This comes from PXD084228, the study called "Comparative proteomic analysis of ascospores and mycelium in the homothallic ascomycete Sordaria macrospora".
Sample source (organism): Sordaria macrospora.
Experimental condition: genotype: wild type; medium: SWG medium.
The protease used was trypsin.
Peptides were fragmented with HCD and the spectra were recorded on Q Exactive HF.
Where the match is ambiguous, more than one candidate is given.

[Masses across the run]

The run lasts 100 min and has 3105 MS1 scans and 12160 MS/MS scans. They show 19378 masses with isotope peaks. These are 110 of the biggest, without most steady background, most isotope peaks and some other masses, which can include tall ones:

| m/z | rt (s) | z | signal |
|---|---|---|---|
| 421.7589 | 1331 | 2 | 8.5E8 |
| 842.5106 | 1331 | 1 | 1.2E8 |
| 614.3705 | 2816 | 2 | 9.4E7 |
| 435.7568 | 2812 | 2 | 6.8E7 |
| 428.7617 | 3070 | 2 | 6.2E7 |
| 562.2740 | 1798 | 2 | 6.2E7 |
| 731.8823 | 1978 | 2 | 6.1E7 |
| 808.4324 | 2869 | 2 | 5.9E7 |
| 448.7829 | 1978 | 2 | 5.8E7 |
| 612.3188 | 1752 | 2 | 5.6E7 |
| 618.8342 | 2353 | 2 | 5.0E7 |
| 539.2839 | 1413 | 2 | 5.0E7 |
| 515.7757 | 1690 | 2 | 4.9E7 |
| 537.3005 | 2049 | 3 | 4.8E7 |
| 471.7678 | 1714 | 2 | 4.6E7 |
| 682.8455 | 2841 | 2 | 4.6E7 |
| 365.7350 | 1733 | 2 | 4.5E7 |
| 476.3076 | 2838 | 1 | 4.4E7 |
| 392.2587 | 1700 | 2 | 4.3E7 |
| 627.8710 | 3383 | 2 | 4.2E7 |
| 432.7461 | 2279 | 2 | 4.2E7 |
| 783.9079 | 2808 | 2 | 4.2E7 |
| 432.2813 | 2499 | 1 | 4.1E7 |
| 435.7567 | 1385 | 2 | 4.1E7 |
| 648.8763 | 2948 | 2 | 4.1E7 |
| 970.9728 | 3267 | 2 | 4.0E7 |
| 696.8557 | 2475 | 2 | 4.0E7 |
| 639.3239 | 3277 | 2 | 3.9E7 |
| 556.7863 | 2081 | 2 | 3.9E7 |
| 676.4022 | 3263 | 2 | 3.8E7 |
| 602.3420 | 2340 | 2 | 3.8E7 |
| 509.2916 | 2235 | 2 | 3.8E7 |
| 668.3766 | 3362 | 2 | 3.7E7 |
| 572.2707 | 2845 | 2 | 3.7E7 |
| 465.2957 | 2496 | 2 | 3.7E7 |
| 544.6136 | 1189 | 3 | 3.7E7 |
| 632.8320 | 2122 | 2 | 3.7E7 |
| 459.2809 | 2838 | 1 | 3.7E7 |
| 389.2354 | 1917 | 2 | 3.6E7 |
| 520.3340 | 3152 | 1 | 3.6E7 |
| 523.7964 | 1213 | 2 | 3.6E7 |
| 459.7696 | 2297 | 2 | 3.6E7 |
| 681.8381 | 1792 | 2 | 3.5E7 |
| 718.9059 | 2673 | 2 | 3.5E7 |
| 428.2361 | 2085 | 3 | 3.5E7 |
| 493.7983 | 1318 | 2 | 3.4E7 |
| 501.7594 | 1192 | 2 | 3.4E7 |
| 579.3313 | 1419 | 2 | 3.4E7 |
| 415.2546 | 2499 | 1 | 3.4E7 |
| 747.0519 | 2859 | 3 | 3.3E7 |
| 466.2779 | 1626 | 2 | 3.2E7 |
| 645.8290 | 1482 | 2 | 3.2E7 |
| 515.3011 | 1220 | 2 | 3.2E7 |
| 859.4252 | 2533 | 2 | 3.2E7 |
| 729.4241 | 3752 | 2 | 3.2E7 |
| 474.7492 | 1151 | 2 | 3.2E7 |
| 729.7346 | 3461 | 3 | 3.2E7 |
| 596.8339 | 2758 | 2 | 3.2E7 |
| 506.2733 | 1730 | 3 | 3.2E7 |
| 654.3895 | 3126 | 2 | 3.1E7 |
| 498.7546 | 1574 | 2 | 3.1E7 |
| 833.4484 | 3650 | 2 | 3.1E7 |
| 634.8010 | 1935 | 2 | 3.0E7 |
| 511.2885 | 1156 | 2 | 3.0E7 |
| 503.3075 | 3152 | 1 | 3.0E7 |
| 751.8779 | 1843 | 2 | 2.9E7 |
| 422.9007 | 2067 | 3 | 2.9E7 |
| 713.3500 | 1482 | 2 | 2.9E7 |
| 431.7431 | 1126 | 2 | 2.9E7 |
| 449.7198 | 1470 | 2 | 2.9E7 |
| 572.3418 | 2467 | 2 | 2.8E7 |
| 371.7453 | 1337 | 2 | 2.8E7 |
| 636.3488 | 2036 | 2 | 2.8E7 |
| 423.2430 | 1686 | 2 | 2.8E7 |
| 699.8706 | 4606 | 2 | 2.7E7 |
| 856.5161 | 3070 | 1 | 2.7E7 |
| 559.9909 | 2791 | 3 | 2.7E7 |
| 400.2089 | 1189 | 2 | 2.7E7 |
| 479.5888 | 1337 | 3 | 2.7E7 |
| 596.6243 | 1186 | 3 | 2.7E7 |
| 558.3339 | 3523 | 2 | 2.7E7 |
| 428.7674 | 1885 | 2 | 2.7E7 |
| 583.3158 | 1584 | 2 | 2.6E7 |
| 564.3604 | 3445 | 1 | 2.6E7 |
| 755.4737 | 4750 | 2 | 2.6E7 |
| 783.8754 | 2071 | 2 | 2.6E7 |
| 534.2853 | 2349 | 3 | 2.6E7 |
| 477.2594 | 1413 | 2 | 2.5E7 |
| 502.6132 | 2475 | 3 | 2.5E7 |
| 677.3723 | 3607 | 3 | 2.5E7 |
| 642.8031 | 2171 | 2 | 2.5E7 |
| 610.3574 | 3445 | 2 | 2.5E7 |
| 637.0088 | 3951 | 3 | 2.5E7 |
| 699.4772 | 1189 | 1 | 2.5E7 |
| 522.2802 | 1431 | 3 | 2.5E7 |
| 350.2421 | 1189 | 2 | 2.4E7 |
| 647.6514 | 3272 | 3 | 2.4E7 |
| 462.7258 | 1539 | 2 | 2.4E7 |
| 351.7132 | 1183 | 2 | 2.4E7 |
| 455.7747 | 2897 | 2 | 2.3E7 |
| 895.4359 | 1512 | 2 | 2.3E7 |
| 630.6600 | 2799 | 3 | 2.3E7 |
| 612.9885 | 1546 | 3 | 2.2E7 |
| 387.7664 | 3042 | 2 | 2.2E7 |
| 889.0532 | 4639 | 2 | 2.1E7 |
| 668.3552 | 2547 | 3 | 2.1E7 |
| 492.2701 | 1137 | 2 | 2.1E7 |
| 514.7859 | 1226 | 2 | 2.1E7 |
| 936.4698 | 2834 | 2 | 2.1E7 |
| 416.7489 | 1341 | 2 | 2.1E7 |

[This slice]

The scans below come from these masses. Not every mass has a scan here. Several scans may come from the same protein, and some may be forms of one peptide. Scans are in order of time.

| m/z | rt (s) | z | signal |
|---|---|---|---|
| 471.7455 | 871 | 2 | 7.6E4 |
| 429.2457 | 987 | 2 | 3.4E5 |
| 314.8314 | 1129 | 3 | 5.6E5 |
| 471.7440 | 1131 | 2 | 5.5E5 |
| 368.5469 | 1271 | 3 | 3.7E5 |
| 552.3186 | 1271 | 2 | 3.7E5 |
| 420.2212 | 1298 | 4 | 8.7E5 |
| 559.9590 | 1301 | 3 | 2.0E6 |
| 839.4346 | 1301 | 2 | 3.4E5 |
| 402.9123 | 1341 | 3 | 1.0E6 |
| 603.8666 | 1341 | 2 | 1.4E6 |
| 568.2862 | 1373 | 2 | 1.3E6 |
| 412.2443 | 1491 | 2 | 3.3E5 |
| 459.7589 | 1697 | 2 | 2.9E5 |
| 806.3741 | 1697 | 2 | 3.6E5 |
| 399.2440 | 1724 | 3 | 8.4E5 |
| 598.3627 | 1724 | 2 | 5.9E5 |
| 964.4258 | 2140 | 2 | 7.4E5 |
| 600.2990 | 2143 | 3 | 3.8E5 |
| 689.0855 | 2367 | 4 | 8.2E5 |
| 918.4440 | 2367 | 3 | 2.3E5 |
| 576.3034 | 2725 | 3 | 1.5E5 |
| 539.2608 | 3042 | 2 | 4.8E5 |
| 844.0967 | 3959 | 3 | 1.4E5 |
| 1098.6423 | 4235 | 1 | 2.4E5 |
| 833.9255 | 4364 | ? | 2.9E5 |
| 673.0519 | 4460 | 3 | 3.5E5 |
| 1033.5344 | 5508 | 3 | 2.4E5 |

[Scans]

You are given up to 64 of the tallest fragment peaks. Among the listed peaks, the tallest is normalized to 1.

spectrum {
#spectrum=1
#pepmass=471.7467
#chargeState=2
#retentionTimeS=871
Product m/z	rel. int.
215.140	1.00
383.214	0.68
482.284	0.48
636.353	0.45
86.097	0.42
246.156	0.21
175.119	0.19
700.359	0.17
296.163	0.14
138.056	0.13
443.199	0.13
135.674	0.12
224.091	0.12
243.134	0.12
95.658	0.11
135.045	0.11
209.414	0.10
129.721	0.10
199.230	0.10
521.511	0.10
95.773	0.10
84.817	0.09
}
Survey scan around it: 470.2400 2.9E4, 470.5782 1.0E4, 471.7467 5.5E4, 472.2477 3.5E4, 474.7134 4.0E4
Suggested sequence: ELAM(ox)VHAR
Certainty: very strong
Source protein: Uncharacterized protein (SMACR_05988, A0A8S8ZXA1)
Peak assignments:
imm L/I: 86.097
y1: 175.119
a2: 215.140
b2: 243.134
y2: 246.156
b3-H2O: 296.163
y3: 383.214
b4-H2O: 443.199
y4: 482.284
y6-CH4SO: 636.353
y6: 700.359

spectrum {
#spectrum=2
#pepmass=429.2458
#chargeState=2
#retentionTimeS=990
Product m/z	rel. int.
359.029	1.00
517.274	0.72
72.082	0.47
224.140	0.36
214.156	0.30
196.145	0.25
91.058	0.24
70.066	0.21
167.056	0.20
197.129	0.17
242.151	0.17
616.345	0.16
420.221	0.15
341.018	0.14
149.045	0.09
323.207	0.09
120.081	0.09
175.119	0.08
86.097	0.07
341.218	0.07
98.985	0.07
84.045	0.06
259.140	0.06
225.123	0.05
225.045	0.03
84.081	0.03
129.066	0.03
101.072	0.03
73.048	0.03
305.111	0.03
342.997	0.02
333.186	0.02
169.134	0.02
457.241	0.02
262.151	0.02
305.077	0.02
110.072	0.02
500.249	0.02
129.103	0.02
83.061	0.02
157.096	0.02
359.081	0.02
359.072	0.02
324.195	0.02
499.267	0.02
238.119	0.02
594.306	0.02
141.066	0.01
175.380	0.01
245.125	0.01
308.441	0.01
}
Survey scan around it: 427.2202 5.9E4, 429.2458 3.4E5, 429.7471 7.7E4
Suggested sequence: QLVPSASR
Certainty: very strong
Source protein: Uncharacterized protein (SMACR_05988, A0A8S8ZXA1)
Peak assignments:
imm P: 70.066
imm V: 72.082
imm Q-NH3: 84.045
imm L/I: 86.097
a1: 101.072
internal VP-CO: 169.134
y1: 175.119
internal VP: 197.129
a2: 214.156
b2-H2O: 224.140
b2-NH3: 225.123
b2: 242.151
y2-NH3: 245.125
y5(2+): 259.140
y2: 262.151
b3-H2O: 323.207
b3-NH3: 324.195
y3: 333.186
b3: 341.218
y4: 420.221
y5-H2O: 499.267
y5-NH3: 500.249
y5: 517.274
y6: 616.345

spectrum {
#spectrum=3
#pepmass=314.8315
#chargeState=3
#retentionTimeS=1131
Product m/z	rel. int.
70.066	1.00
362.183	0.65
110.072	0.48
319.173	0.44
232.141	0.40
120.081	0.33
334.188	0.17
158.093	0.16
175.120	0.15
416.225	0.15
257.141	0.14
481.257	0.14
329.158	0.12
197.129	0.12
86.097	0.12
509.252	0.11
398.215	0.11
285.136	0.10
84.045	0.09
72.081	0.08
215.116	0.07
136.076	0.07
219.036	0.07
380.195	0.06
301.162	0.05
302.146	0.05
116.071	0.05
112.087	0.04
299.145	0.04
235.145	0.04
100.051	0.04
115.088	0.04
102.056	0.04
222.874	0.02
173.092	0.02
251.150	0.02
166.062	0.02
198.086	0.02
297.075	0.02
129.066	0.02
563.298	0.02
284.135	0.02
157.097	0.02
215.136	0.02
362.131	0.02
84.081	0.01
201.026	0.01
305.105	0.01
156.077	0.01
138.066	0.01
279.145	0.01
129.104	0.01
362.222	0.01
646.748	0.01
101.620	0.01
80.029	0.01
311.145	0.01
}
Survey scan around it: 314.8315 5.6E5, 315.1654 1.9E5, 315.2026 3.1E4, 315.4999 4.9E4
Suggested sequence: EIHFPSGR
Certainty: very strong
Source protein: Uncharacterized protein (SMACR_05988, A0A8S8ZXA1)
Peak assignments:
imm P: 70.066
imm E-H2O: 84.045
imm L/I: 86.097
a1: 102.056
imm H: 110.072
imm R-NH3: 112.087
imm F: 120.081
y1-NH3: 158.093
y1: 175.120
y2-NH3: 215.116
a2: 215.136
y2: 232.141
internal IH: 251.150
internal HF-CO: 257.141
internal HF: 285.136
y3-H2O: 301.162
y3-NH3: 302.146
y3: 319.173
b3-H2O: 362.183
b3: 380.195
y4-H2O: 398.215
y4: 416.225
b4-H2O: 509.252
y5: 563.298

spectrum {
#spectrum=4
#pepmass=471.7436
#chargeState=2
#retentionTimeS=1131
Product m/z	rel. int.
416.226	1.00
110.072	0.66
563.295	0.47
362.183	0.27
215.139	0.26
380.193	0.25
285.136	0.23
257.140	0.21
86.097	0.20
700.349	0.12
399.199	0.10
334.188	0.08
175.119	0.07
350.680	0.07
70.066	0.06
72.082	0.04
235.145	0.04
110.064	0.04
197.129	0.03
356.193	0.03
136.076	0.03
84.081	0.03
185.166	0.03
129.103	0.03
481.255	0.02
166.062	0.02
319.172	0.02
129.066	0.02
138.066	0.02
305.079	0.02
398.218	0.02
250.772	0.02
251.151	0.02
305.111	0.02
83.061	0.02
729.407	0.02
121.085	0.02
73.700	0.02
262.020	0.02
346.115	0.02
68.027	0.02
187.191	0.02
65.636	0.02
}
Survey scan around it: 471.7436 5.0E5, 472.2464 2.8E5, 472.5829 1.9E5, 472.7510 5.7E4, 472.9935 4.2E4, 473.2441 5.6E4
The same neutral mass as scan 3, in a different charge state and at about the same time. Shared peaks include scan 3's b3, y1, y3, y4 and y5.
Suggested sequence: EIHFPSGR
Certainty: very strong
Source protein: Uncharacterized protein (SMACR_05988, A0A8S8ZXA1)
Peak assignments:
imm P: 70.066
imm L/I: 86.097
imm H: 110.072
y1: 175.119
a2: 215.139
internal IH: 251.151
internal HF-CO: 257.140
internal HF: 285.136
y3: 319.172
y6(2+): 350.680
b3-H2O: 362.183
b3: 380.193
y4-H2O: 398.218
y4-NH3: 399.199
y4: 416.226
y5: 563.295
y6: 700.349

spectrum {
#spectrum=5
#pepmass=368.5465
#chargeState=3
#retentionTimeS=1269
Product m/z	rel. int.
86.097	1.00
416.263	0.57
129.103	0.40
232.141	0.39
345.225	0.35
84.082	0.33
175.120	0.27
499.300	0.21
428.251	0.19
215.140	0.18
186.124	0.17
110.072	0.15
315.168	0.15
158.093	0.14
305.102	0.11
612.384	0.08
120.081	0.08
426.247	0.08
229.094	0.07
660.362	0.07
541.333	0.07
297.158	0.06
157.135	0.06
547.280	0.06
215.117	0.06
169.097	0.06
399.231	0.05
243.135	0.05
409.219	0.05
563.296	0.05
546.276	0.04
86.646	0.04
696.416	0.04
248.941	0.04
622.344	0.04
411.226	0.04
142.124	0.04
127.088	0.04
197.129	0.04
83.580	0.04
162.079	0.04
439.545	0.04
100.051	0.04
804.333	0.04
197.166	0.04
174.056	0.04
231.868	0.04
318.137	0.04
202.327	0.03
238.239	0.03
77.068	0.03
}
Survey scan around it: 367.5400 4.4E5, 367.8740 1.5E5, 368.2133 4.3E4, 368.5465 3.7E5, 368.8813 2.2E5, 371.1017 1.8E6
Suggested sequence: GKEILM(ox)AIGR
Certainty: very strong
Source protein: Uncharacterized protein (SMACR_04973, A0A8S8ZAG3)
Peak assignments:
imm K-NH3: 84.082
imm L/I: 86.097
y1-NH3: 158.093
b2-NH3: 169.097
y1: 175.120
b2: 186.124
y2-NH3: 215.117
internal EI-CO: 215.140
y2: 232.141
internal EI: 243.135
b3-H2O: 297.158
b3: 315.168
y3: 345.225
y4-NH3: 399.231
b4-NH3: 411.226
y4: 416.263
b4: 428.251
y5-CH4SO: 499.300
b5: 541.333
y5-NH3: 546.276
y5: 563.296
y6-CH4SO: 612.384

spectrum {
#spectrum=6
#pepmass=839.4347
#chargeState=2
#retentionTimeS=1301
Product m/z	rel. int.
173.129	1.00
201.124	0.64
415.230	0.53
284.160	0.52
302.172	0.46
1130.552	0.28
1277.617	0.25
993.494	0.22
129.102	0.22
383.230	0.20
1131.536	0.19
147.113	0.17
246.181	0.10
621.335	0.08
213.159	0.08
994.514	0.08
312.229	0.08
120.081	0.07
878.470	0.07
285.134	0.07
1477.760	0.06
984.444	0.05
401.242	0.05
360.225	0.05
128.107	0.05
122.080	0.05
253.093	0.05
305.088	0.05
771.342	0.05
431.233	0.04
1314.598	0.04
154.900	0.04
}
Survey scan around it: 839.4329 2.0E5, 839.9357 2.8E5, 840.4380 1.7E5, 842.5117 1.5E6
Suggested sequence: TVTVFHDKENFNVK
Certainty: very strong
Source protein: Uncharacterized protein (SMACR_04973, A0A8S8ZAG3)
Peak assignments:
imm F: 120.081
y1-H2O: 129.102
y1: 147.113
a2: 173.129
b2: 201.124
y2: 246.181
internal HD: 253.093
b3-H2O: 284.160
internal FH: 285.134
b3: 302.172
y3: 360.225
b4-H2O: 383.230
b4: 401.242
y7-NH3(2+): 431.233
y5: 621.335
y7: 878.470
y8: 993.494
y9: 1130.552
y10: 1277.617
y12: 1477.760

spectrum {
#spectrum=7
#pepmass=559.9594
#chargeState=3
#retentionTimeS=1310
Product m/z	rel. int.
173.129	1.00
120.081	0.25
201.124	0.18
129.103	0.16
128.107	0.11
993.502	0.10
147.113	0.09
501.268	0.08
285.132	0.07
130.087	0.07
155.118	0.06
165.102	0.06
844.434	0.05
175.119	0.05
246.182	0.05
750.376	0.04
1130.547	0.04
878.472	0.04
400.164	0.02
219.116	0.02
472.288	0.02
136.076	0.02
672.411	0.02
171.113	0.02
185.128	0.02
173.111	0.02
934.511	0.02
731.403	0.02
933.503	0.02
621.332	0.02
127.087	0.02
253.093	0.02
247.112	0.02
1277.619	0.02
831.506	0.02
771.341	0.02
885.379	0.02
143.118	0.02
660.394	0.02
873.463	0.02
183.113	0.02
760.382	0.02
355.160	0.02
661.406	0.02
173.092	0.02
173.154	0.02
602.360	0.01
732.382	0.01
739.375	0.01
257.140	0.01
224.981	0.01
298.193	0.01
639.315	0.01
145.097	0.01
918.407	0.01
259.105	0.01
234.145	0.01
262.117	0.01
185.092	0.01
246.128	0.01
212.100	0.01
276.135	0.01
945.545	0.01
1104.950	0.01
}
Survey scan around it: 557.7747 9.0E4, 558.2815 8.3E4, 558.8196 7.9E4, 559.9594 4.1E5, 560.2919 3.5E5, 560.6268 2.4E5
The same neutral mass as scan 6, at another charge and at about the same time. The peaks in common include that scan's b2, y1, y2, y5, y7, y8, y9 and y10.
Suggested sequence: TVTVFHDKENFNVK
Certainty: very strong
Source protein: Uncharacterized protein (SMACR_04973, A0A8S8ZAG3)
Peak assignments:
imm F: 120.081
y1-H2O: 129.103
y1-NH3: 130.087
y1: 147.113
a2: 173.129
b2-H2O: 183.113
b2: 201.124
y2: 246.182
internal HD: 253.093
internal FH-CO: 257.140
internal NF: 262.117
internal FH: 285.132
internal FHD: 400.164
y5: 621.332
y10(2+): 639.315
y12(2+): 739.375
y6: 750.376
y7: 878.472
y8: 993.502
y9: 1130.547
y10: 1277.619

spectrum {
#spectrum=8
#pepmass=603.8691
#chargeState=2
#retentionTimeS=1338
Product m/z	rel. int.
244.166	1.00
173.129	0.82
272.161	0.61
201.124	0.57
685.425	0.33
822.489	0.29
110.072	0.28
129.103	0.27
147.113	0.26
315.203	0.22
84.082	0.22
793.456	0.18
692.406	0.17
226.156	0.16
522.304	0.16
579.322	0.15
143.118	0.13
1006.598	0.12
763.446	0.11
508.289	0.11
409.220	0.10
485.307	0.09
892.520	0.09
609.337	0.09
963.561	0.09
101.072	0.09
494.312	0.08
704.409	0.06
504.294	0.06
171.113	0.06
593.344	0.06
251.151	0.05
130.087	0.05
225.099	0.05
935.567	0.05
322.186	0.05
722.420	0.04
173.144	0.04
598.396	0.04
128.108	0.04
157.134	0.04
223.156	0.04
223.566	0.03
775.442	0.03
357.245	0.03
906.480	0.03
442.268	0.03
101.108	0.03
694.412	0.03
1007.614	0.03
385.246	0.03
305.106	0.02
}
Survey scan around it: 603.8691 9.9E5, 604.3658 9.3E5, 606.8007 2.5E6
Suggested sequence: TVALHSLAVAPK
Certainty: strong
Source protein: N-acetyltransferase domain-containing protein (SMACR_12102, A0A8S9A360)
Peak assignments:
imm K-NH3: 84.082
imm K: 101.108
imm H: 110.072
y1-H2O: 129.103
y1-NH3: 130.087
internal VA-CO: 143.118
y1: 147.113
internal VA: 171.113
a2: 173.129
b2: 201.124
internal LH-CO: 223.156
internal HS: 225.099
y2-H2O: 226.156
y2: 244.166
internal LH: 251.151
b3: 272.161
y3: 315.203
internal ALH: 322.186
b4: 385.246
internal ALHS: 409.220
y5: 485.307
a5: 494.312
b5-H2O: 504.294
b5: 522.304
y6: 598.396
b6: 609.337
y7: 685.425
b7-H2O: 704.409
b7: 722.420
b8-H2O: 775.442
b8: 793.456
y8: 822.489
b9: 892.520
y9: 935.567
b10: 963.561
y10: 1006.598

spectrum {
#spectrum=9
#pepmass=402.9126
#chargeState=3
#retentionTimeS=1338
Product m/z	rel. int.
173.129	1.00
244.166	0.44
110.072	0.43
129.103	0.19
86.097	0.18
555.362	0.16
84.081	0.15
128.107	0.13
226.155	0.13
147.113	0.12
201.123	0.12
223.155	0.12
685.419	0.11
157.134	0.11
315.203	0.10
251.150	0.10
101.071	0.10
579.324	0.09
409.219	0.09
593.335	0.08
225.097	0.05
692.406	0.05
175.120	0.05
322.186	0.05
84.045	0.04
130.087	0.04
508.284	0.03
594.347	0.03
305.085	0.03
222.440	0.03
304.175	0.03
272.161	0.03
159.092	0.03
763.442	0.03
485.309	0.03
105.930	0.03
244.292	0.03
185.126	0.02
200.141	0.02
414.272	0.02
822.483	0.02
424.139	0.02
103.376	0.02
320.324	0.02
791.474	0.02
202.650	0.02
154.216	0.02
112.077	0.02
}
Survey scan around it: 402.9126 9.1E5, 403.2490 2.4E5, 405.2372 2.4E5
The same neutral mass as scan 8, at another charge and at about the same time. The peaks in common include scan 8's b2, b3, y1, y2, y3, y5, y7 and y8.
Suggested sequence: TVALHSLAVAPK
Certainty: very strong
Source protein: N-acetyltransferase domain-containing protein (SMACR_12102, A0A8S9A360)
Peak assignments:
imm K-NH3: 84.081
imm L/I: 86.097
imm H: 110.072
y1-H2O: 129.103
y1-NH3: 130.087
y1: 147.113
a2: 173.129
b2: 201.123
internal LH-CO: 223.155
internal HS: 225.097
y2-H2O: 226.155
y2: 244.166
internal LH: 251.150
b3: 272.161
y3: 315.203
internal ALH: 322.186
internal ALHS: 409.219
y4: 414.272
y5: 485.309
y7: 685.419
y8: 822.483

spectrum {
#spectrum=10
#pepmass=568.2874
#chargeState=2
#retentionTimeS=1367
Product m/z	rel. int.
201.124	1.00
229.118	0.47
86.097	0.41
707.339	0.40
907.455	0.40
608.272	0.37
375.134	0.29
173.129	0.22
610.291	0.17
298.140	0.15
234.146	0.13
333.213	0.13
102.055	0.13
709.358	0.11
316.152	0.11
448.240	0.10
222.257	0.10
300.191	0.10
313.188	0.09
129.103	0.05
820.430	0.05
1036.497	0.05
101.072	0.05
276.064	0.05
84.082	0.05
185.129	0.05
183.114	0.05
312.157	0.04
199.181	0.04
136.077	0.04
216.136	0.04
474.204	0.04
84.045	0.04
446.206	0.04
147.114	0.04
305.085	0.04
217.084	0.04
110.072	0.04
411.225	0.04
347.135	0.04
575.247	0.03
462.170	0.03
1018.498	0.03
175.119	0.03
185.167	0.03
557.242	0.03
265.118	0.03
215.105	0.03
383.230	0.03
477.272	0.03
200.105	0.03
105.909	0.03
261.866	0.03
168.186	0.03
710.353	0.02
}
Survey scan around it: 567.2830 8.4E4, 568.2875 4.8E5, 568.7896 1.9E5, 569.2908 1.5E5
Suggested sequence: VESIVC(cam)DVSK
Certainty: very strong
Source protein: Uncharacterized protein (SMACR_05988, A0A8S8ZXA1)
Peak assignments:
imm E-H2O: 84.045
imm K-NH3: 84.082
imm L/I: 86.097
imm E: 102.055
y1-H2O: 129.103
y1: 147.114
a2: 201.124
internal DV: 215.105
y2-H2O: 216.136
internal ES: 217.084
b2: 229.118
y2: 234.146
internal C(cam)D: 276.064
b3-H2O: 298.140
internal SIV: 300.191
b3: 316.152
y3: 333.213
internal VC(cam)D: 375.134
b4-H2O: 411.225
y4: 448.240
internal VC(cam)DV: 474.204
y5: 608.272
y6: 707.339
y7: 820.430
y8: 907.455
y9: 1036.497

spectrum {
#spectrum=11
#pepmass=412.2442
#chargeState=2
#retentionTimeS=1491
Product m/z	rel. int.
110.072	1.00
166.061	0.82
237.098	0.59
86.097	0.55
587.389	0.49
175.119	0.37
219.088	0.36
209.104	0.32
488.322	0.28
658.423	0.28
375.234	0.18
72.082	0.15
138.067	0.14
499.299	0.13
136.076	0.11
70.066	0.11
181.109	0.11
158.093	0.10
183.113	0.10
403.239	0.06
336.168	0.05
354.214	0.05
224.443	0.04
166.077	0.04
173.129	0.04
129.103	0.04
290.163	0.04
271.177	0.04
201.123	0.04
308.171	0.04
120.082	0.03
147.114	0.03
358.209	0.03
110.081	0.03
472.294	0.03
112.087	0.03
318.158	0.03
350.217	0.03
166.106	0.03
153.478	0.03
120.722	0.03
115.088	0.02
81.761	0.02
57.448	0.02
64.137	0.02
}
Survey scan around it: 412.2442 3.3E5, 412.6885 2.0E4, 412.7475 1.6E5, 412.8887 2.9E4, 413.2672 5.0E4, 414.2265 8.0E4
Suggested sequence: (fo)-HAVLSLR
Certainty: strong
Source protein: Uncharacterized protein (SMACR_05988, A0A8S8ZXA1)
Peak assignments:
imm V: 72.082
imm L/I: 86.097
imm H: 110.072
imm R-NH3: 112.087
a1: 138.067
y1-NH3: 158.093
b1: 166.061
internal LS-CO: 173.129
y1: 175.119
internal LS-H2O: 183.113
internal LS: 201.123
a2: 209.104
b2-H2O: 219.088
b2: 237.098
y2-NH3: 271.177
a3: 308.171
b3-H2O: 318.158
b3: 336.168
y3-NH3: 358.209
y3: 375.234
precursor-H2O(2+): 403.239
y4: 488.322
y5: 587.389
y6: 658.423

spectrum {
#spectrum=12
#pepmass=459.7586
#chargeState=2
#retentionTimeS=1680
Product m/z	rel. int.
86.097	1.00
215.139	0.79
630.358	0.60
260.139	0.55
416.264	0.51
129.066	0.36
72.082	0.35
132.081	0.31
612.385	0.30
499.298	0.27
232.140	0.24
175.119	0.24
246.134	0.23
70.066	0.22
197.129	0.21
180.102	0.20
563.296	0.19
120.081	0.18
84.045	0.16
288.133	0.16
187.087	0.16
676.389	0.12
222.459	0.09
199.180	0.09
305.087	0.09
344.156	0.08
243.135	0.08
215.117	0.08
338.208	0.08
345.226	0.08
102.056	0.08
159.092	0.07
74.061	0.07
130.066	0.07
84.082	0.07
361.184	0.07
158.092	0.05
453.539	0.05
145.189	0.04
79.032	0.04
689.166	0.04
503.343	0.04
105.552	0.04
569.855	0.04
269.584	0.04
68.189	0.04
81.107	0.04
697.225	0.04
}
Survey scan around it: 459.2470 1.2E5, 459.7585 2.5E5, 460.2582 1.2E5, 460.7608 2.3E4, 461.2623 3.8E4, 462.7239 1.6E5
Compared with scan 5, the neutral mass is about 185.12 Da lighter. The peaks in common include scan 5's y1, y2, y3, y4 and y5. Moved by the same mass: that scan's b4 to 243.135 (b2 here).
Suggested sequence: EILM(ox)AIGR
Certainty: very strong
Source protein: Uncharacterized protein (SMACR_04973, A0A8S8ZAG3)
Peak assignments:
imm E-H2O: 84.045
imm L/I: 86.097
a1: 102.056
y1-NH3: 158.092
y1: 175.119
y2-NH3: 215.117
a2: 215.139
y2: 232.140
b2: 243.135
b3-H2O: 338.208
y3: 345.226
y4: 416.264
y5-CH4SO: 499.298
y5: 563.296
y6-CH4SO: 612.385
y6: 676.389

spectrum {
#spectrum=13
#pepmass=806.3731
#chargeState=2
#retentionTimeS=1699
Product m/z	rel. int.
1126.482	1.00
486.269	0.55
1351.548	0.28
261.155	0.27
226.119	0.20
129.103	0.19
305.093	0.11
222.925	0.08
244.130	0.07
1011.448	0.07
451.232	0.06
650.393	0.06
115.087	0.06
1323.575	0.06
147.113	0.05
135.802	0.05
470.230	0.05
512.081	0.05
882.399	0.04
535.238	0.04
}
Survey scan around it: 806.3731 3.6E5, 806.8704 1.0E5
Suggested sequence: (fo)-EGVRPEWEDPQNK
Certainty: moderate
Source protein: Uncharacterized protein (SMACR_04973, A0A8S8ZAG3), if the peptide is right
Peak assignments:
y1-H2O: 129.103
y1: 147.113
internal PQ: 226.119
y2-NH3: 244.130
y2: 261.155
b4: 470.230
y4: 486.269
b7: 882.399
b8: 1011.448
b9: 1126.482

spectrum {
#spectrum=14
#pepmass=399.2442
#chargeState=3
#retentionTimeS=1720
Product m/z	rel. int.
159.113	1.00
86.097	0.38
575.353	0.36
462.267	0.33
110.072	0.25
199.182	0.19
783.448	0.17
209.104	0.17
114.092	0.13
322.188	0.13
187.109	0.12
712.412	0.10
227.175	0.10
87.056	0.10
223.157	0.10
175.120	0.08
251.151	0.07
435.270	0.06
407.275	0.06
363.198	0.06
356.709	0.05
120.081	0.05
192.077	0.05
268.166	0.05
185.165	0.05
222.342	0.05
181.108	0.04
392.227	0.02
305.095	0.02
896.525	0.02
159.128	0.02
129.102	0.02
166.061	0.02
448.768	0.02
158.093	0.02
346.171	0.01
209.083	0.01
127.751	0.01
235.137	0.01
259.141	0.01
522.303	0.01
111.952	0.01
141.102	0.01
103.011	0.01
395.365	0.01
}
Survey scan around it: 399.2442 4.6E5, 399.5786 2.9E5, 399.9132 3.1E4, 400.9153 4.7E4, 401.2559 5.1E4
Suggested sequence: SVLLAHIVSTR
Certainty: very strong
Source protein: N-acetyltransferase domain-containing protein (SMACR_12102, A0A8S9A360)
Peak assignments:
imm L/I: 86.097
imm H: 110.072
y1-NH3: 158.093
a2: 159.113
y1: 175.120
internal AH-CO: 181.108
b2: 187.109
internal LL-CO: 199.182
internal AH: 209.104
internal HI-CO: 223.157
internal LL: 227.175
internal HI: 251.151
y2-NH3: 259.141
internal LAH: 322.188
y3-NH3: 346.171
y6(2+): 356.709
y3: 363.198
y7(2+): 392.227
internal LLAH: 435.270
y8(2+): 448.768
y4: 462.267
y5: 575.353
y6: 712.412
y7: 783.448
y8: 896.525

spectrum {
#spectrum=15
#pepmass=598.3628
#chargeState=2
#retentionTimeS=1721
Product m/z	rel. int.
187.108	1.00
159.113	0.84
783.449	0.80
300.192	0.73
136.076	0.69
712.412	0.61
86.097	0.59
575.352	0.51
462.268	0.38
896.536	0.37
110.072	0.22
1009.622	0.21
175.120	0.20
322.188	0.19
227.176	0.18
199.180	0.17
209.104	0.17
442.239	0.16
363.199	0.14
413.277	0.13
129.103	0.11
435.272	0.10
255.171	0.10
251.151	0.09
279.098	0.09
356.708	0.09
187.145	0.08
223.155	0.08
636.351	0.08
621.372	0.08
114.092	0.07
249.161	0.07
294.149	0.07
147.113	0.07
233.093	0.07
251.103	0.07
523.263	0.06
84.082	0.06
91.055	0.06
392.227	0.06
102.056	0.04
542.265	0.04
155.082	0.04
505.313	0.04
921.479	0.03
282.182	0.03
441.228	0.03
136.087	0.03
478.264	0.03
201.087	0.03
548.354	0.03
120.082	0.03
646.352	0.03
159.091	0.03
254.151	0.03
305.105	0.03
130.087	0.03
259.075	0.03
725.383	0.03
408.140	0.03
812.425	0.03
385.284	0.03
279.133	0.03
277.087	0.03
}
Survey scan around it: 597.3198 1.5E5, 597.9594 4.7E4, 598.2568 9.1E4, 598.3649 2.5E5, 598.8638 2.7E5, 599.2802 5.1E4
The same neutral mass as scan 14, at another charge and at about the same time. The peaks in common include scan 14's y3, y4, y5, y6, y6(2+), y7, y7(2+) and y8.
Suggested sequence: SVLLAHIVSTR
Certainty: very strong
Source protein: N-acetyltransferase domain-containing protein (SMACR_12102, A0A8S9A360)
Peak assignments:
imm L/I: 86.097
imm H: 110.072
a2: 159.113
y1: 175.120
b2: 187.108
internal LL-CO: 199.180
internal AH: 209.104
internal HI-CO: 223.155
internal LL: 227.176
internal HI: 251.151
b3-H2O: 282.182
b3: 300.192
internal LAH: 322.188
y6(2+): 356.708
y3: 363.199
a4: 385.284
y7(2+): 392.227
b4: 413.277
internal LLAH: 435.272
y4: 462.268
y9(2+): 505.313
y5: 575.352
b6: 621.372
y6: 712.412
y7: 783.449
y8: 896.536
y9: 1009.622

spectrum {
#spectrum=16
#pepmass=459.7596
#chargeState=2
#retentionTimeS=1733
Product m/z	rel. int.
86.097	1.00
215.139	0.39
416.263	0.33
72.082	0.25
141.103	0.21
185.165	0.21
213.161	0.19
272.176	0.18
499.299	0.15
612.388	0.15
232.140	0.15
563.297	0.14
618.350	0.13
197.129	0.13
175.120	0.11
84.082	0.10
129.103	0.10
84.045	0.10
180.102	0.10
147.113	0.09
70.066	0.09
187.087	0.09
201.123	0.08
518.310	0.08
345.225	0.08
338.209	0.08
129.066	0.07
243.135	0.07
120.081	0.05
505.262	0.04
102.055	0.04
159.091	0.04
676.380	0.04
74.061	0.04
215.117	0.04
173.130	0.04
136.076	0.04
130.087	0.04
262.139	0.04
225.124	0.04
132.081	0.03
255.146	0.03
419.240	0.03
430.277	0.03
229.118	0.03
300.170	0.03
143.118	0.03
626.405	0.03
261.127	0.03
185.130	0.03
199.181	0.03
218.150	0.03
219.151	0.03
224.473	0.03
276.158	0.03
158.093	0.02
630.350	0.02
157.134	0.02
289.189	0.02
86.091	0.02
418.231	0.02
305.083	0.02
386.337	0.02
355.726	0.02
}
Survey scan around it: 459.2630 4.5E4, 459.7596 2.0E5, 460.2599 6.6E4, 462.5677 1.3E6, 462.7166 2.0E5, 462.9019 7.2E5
Same precursor as scan 12. Recurring here: that scan's b2, y1, y2, y3, y4, y5 and y6.
Suggested sequence: EILM(ox)AIGR
Certainty: very strong
Source protein: Uncharacterized protein (SMACR_04973, A0A8S8ZAG3)
Peak assignments:
imm E-H2O: 84.045
imm L/I: 86.097
a1: 102.055
internal AI-CO: 157.134
y1-NH3: 158.093
y1: 175.120
internal AI: 185.130
y2-NH3: 215.117
a2: 215.139
b2-H2O: 225.124
y2: 232.140
b2: 243.135
internal LM(ox): 261.127
b3-H2O: 338.209
y3: 345.225
y4: 416.263
y5-CH4SO: 499.299
y5: 563.297
y6: 676.380

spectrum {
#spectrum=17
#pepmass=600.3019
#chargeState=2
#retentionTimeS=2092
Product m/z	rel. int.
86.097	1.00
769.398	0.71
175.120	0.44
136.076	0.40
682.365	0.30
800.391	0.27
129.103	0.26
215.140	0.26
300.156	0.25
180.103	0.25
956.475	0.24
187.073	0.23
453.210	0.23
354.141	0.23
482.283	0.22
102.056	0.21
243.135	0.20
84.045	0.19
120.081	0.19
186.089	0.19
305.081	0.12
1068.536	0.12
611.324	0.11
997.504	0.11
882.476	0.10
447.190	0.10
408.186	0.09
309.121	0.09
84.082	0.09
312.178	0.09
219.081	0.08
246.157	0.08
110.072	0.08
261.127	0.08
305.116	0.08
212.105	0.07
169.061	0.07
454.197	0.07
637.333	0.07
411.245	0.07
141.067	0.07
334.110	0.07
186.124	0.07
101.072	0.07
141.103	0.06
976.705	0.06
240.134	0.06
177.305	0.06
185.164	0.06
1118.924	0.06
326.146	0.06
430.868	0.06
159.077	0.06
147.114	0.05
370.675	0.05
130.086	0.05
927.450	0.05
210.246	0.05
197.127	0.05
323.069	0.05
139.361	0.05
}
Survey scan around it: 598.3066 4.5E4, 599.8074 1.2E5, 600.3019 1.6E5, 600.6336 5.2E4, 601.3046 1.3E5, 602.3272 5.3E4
Suggested sequence: MADISAEAVHR
Certainty: very strong
Source protein: Uncharacterized protein (SMACR_05988, A0A8S8ZXA1)
Peak assignments:
imm E-H2O: 84.045
imm L/I: 86.097
imm E: 102.056
imm H: 110.072
y1: 175.120
internal ADI: 300.156
y2: 312.178
y3: 411.245
y4: 482.283
y5: 611.324
y6: 682.365
y7: 769.398
y8: 882.476
y9: 997.504
y10: 1068.536

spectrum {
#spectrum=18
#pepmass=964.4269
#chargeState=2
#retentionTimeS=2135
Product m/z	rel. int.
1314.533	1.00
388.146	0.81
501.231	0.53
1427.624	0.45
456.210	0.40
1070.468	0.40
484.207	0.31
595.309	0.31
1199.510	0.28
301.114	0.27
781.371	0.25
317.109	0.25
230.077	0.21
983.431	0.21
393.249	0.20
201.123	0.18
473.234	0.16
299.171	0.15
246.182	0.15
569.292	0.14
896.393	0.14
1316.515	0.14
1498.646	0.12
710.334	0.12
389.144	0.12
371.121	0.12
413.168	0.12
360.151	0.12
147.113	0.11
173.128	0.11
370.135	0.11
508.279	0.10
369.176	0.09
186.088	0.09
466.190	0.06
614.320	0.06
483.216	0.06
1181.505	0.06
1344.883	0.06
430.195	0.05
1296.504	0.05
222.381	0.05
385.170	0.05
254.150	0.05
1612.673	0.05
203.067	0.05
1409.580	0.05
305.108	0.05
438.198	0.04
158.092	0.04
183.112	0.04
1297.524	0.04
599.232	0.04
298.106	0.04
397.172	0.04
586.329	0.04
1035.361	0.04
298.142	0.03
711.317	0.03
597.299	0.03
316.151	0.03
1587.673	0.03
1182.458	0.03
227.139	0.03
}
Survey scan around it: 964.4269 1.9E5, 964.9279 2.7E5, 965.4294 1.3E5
Suggested sequence: ISDNAIDESSDADSDFVK
Certainty: very strong
Source protein: N-acetyltransferase domain-containing protein (SMACR_12102, A0A8S9A360)
Peak assignments:
y1: 147.113
internal NA-CO: 158.092
a2: 173.128
b2-H2O: 183.112
internal NA: 186.088
b2: 201.123
internal SD: 203.067
internal DN: 230.077
y2: 246.182
b3-H2O: 298.142
internal NAI: 299.171
internal DNA: 301.114
b3: 316.151
internal SDN: 317.109
internal SDNA: 388.146
y3: 393.249
b4-NH3: 413.168
b4: 430.195
a5: 473.234
b5-H2O: 483.216
b5-NH3: 484.207
b5: 501.231
y4: 508.279
y5: 595.309
b6: 614.320
y6: 710.334
y7: 781.371
y8: 896.393
y9: 983.431
y10: 1070.468
y11-H2O: 1181.505
y11: 1199.510
y12-H2O: 1296.504
y12-NH3: 1297.524
y12: 1314.533
b13-NH3: 1316.515
y13: 1427.624
y14: 1498.646
y15: 1612.673

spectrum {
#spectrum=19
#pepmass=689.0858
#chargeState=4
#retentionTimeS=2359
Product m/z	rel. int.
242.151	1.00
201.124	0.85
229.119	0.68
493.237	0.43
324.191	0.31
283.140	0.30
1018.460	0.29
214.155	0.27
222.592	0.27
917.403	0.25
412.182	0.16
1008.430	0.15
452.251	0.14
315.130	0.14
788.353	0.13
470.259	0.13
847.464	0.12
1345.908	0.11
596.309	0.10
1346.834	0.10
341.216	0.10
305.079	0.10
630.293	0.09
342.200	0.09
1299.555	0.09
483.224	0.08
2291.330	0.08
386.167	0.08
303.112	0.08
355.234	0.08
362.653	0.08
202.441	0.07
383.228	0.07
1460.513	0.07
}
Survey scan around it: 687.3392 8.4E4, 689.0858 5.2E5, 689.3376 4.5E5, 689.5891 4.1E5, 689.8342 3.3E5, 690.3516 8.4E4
Suggested sequence: EVLQLPANEALEFSGHTESAHSGSSR
Certainty: strong
Source protein: Uncharacterized protein (SMACR_04973, A0A8S8ZAG3)
Peak assignments:
a2: 201.124
internal LQ-CO: 214.155
b2: 229.119
internal LQ: 242.151
internal PAN: 283.140
internal ANE: 315.130
b3-H2O: 324.191
internal VLQ: 341.216
b3: 342.200
internal LQL: 355.234
y8-NH3(2+): 386.167
internal PANE: 412.182
b4-H2O: 452.251
b4: 470.259
y5: 493.237
y6: 630.293
y8: 788.353
b8-H2O: 847.464
y9: 917.403
y10: 1018.460
y13: 1299.555

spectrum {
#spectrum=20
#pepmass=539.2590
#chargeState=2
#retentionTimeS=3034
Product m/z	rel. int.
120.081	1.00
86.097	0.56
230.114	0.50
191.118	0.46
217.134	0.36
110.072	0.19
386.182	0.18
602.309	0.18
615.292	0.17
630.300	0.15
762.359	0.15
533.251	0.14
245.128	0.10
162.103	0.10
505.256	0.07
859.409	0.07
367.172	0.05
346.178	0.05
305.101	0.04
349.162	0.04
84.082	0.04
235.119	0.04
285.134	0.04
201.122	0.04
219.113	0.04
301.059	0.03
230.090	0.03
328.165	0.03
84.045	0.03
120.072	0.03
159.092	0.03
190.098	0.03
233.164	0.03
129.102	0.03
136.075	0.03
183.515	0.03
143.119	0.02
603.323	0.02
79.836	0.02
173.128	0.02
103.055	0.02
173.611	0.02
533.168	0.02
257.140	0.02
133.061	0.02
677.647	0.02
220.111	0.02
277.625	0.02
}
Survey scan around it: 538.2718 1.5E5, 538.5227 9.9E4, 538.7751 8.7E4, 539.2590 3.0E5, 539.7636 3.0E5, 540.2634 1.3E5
Suggested sequence: AFPFTFHPN
Certainty: very strong
Source protein: N-acetyltransferase domain-containing protein (SMACR_12102, A0A8S9A360)
Peak assignments:
imm H: 110.072
imm F: 120.081
y1: 133.061
a2: 191.118
internal FP-CO: 217.134
b2: 219.113
y2: 230.114
internal HP: 235.119
internal FP: 245.128
internal FH-CO: 257.140
internal FH: 285.134
internal PFT-H2O: 328.165
internal PFT: 346.178
y3-H2O: 349.162
y3: 367.172
internal TFH: 386.182
internal FTFH: 533.251
y5: 615.292
internal PFTFH: 630.300
y6: 762.359
y7: 859.409

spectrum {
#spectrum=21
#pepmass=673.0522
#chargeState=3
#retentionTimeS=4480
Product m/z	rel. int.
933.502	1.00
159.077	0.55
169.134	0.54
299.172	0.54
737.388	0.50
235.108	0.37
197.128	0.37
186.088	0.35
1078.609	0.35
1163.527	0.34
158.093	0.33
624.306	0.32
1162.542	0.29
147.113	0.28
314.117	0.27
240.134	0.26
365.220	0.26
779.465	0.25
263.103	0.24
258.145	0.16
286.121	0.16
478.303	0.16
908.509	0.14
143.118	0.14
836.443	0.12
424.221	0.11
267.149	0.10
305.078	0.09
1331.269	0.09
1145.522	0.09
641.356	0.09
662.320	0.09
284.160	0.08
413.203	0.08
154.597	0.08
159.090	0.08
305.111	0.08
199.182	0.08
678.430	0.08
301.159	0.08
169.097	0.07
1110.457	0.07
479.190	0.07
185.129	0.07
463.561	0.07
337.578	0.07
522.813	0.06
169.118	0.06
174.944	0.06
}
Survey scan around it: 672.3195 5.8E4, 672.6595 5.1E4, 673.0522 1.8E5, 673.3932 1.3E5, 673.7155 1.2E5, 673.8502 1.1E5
Suggested sequence: NAIITGAAGGIGLETSILFAK
Certainty: very strong
Source protein: Uncharacterized protein (SMACR_05988, A0A8S8ZXA1)
Peak assignments:
y1: 147.113
a2: 158.093
b2: 186.088
b3: 299.172
y3: 365.220
y4: 478.303
b7: 641.356
y6: 678.430
y7: 779.465
y8: 908.509
y10: 1078.609

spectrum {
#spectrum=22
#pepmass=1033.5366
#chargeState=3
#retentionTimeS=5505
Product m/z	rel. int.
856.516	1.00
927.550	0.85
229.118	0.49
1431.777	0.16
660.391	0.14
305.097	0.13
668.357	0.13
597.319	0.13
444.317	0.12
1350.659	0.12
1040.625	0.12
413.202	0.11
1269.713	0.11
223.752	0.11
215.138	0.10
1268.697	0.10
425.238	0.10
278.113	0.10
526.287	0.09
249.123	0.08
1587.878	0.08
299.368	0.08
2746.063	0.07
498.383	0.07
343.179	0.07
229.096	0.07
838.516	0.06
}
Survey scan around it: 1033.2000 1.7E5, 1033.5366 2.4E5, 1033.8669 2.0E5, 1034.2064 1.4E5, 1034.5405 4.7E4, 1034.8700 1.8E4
Suggested sequence: EVITFETVEEFWGVYNNIAPVSELALK isolated at M+1
Certainty: strong
Source protein: Uncharacterized protein (SMACR_04973, A0A8S8ZAG3)
Peak assignments:
internal IT: 215.138
b2: 229.118
internal TF: 249.123
internal YN: 278.113
internal PVSE: 413.202
b4-H2O: 425.238
y4: 444.317
internal PVSEL: 526.287
internal PVSELA: 597.319
y6: 660.391
y8-H2O: 838.516
y8: 856.516
y9: 927.550
y10: 1040.625
y12: 1268.697
y13: 1431.777
y15: 1587.878

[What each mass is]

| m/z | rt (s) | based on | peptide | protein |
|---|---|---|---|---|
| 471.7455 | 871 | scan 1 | ELAM(ox)VHAR | Uncharacterized protein (A0A8S8ZXA1) |
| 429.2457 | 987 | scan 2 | QLVPSASR | Uncharacterized protein (A0A8S8ZXA1) |
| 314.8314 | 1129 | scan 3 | EIHFPSGR | Uncharacterized protein (A0A8S8ZXA1) |
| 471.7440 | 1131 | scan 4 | EIHFPSGR | Uncharacterized protein (A0A8S8ZXA1) |
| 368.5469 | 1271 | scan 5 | GKEILM(ox)AIGR | Uncharacterized protein (A0A8S8ZAG3) |
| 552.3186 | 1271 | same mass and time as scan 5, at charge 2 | GKEILM(ox)AIGR | Uncharacterized protein (A0A8S8ZAG3) |
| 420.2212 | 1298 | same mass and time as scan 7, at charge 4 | TVTVFHDKENFNVK | Uncharacterized protein (A0A8S8ZAG3) |
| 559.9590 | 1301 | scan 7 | TVTVFHDKENFNVK | Uncharacterized protein (A0A8S8ZAG3) |
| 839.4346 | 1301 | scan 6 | TVTVFHDKENFNVK | Uncharacterized protein (A0A8S8ZAG3) |
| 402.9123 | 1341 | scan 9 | TVALHSLAVAPK | N-acetyltransferase domain-containing protein (A0A8S9A360) |
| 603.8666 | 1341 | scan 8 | TVALHSLAVAPK | N-acetyltransferase domain-containing protein (A0A8S9A360) |
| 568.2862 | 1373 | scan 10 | VESIVC(cam)DVSK | Uncharacterized protein (A0A8S8ZXA1) |
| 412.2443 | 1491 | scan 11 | (fo)-HAVLSLR | Uncharacterized protein (A0A8S8ZXA1) |
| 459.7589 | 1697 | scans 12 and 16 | EILM(ox)AIGR | Uncharacterized protein (A0A8S8ZAG3) |
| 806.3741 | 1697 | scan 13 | (fo)-EGVRPEWEDPQNK (uncertain) | Uncharacterized protein (A0A8S8ZAG3), if the peptide is right |
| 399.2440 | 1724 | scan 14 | SVLLAHIVSTR | N-acetyltransferase domain-containing protein (A0A8S9A360) |
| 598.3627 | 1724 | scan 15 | SVLLAHIVSTR | N-acetyltransferase domain-containing protein (A0A8S9A360) |
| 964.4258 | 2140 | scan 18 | ISDNAIDESSDADSDFVK | N-acetyltransferase domain-containing protein (A0A8S9A360) |
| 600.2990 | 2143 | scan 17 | MADISAEAVHR | Uncharacterized protein (A0A8S8ZXA1) |
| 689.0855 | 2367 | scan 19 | EVLQLPANEALEFSGHTESAHSGSSR | Uncharacterized protein (A0A8S8ZAG3) |
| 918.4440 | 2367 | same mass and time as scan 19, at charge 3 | EVLQLPANEALEFSGHTESAHSGSSR | Uncharacterized protein (A0A8S8ZAG3) |
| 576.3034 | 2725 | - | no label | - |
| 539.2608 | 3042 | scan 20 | AFPFTFHPN | N-acetyltransferase domain-containing protein (A0A8S9A360) |
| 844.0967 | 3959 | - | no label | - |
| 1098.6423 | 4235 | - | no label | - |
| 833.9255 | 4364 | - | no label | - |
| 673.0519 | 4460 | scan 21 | NAIITGAAGGIGLETSILFAK | Uncharacterized protein (A0A8S8ZXA1) |
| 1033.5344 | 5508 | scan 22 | EVITFETVEEFWGVYNNIAPVSELALK isolated at M+1 | Uncharacterized protein (A0A8S8ZAG3) |

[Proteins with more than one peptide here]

- Scans 1, 2, 3, 4, 10, 11, 17 and 21: 7 peptides of Uncharacterized protein (SMACR_05988, A0A8S8ZXA1). These scans cover residues 9-29, 36-46, 53-70, 129-135, 176-183 and 216-223 of its 282 residues.
- Scans 5, 6, 7, 12, 16, 19 and 22: 5 peptides of Uncharacterized protein (SMACR_04973, A0A8S8ZAG3). These scans cover residues 33-46, 74-100, 205-214 and 218-243 of its 250 residues. Scan 13 may belong here too.
- Scans 8, 9, 14, 15, 18 and 20: 4 peptides of N-acetyltransferase domain-containing protein (SMACR_12102, A0A8S9A360). These scans cover residues 26-43, 66-74, 158-168 and 203-214 of its 281 residues.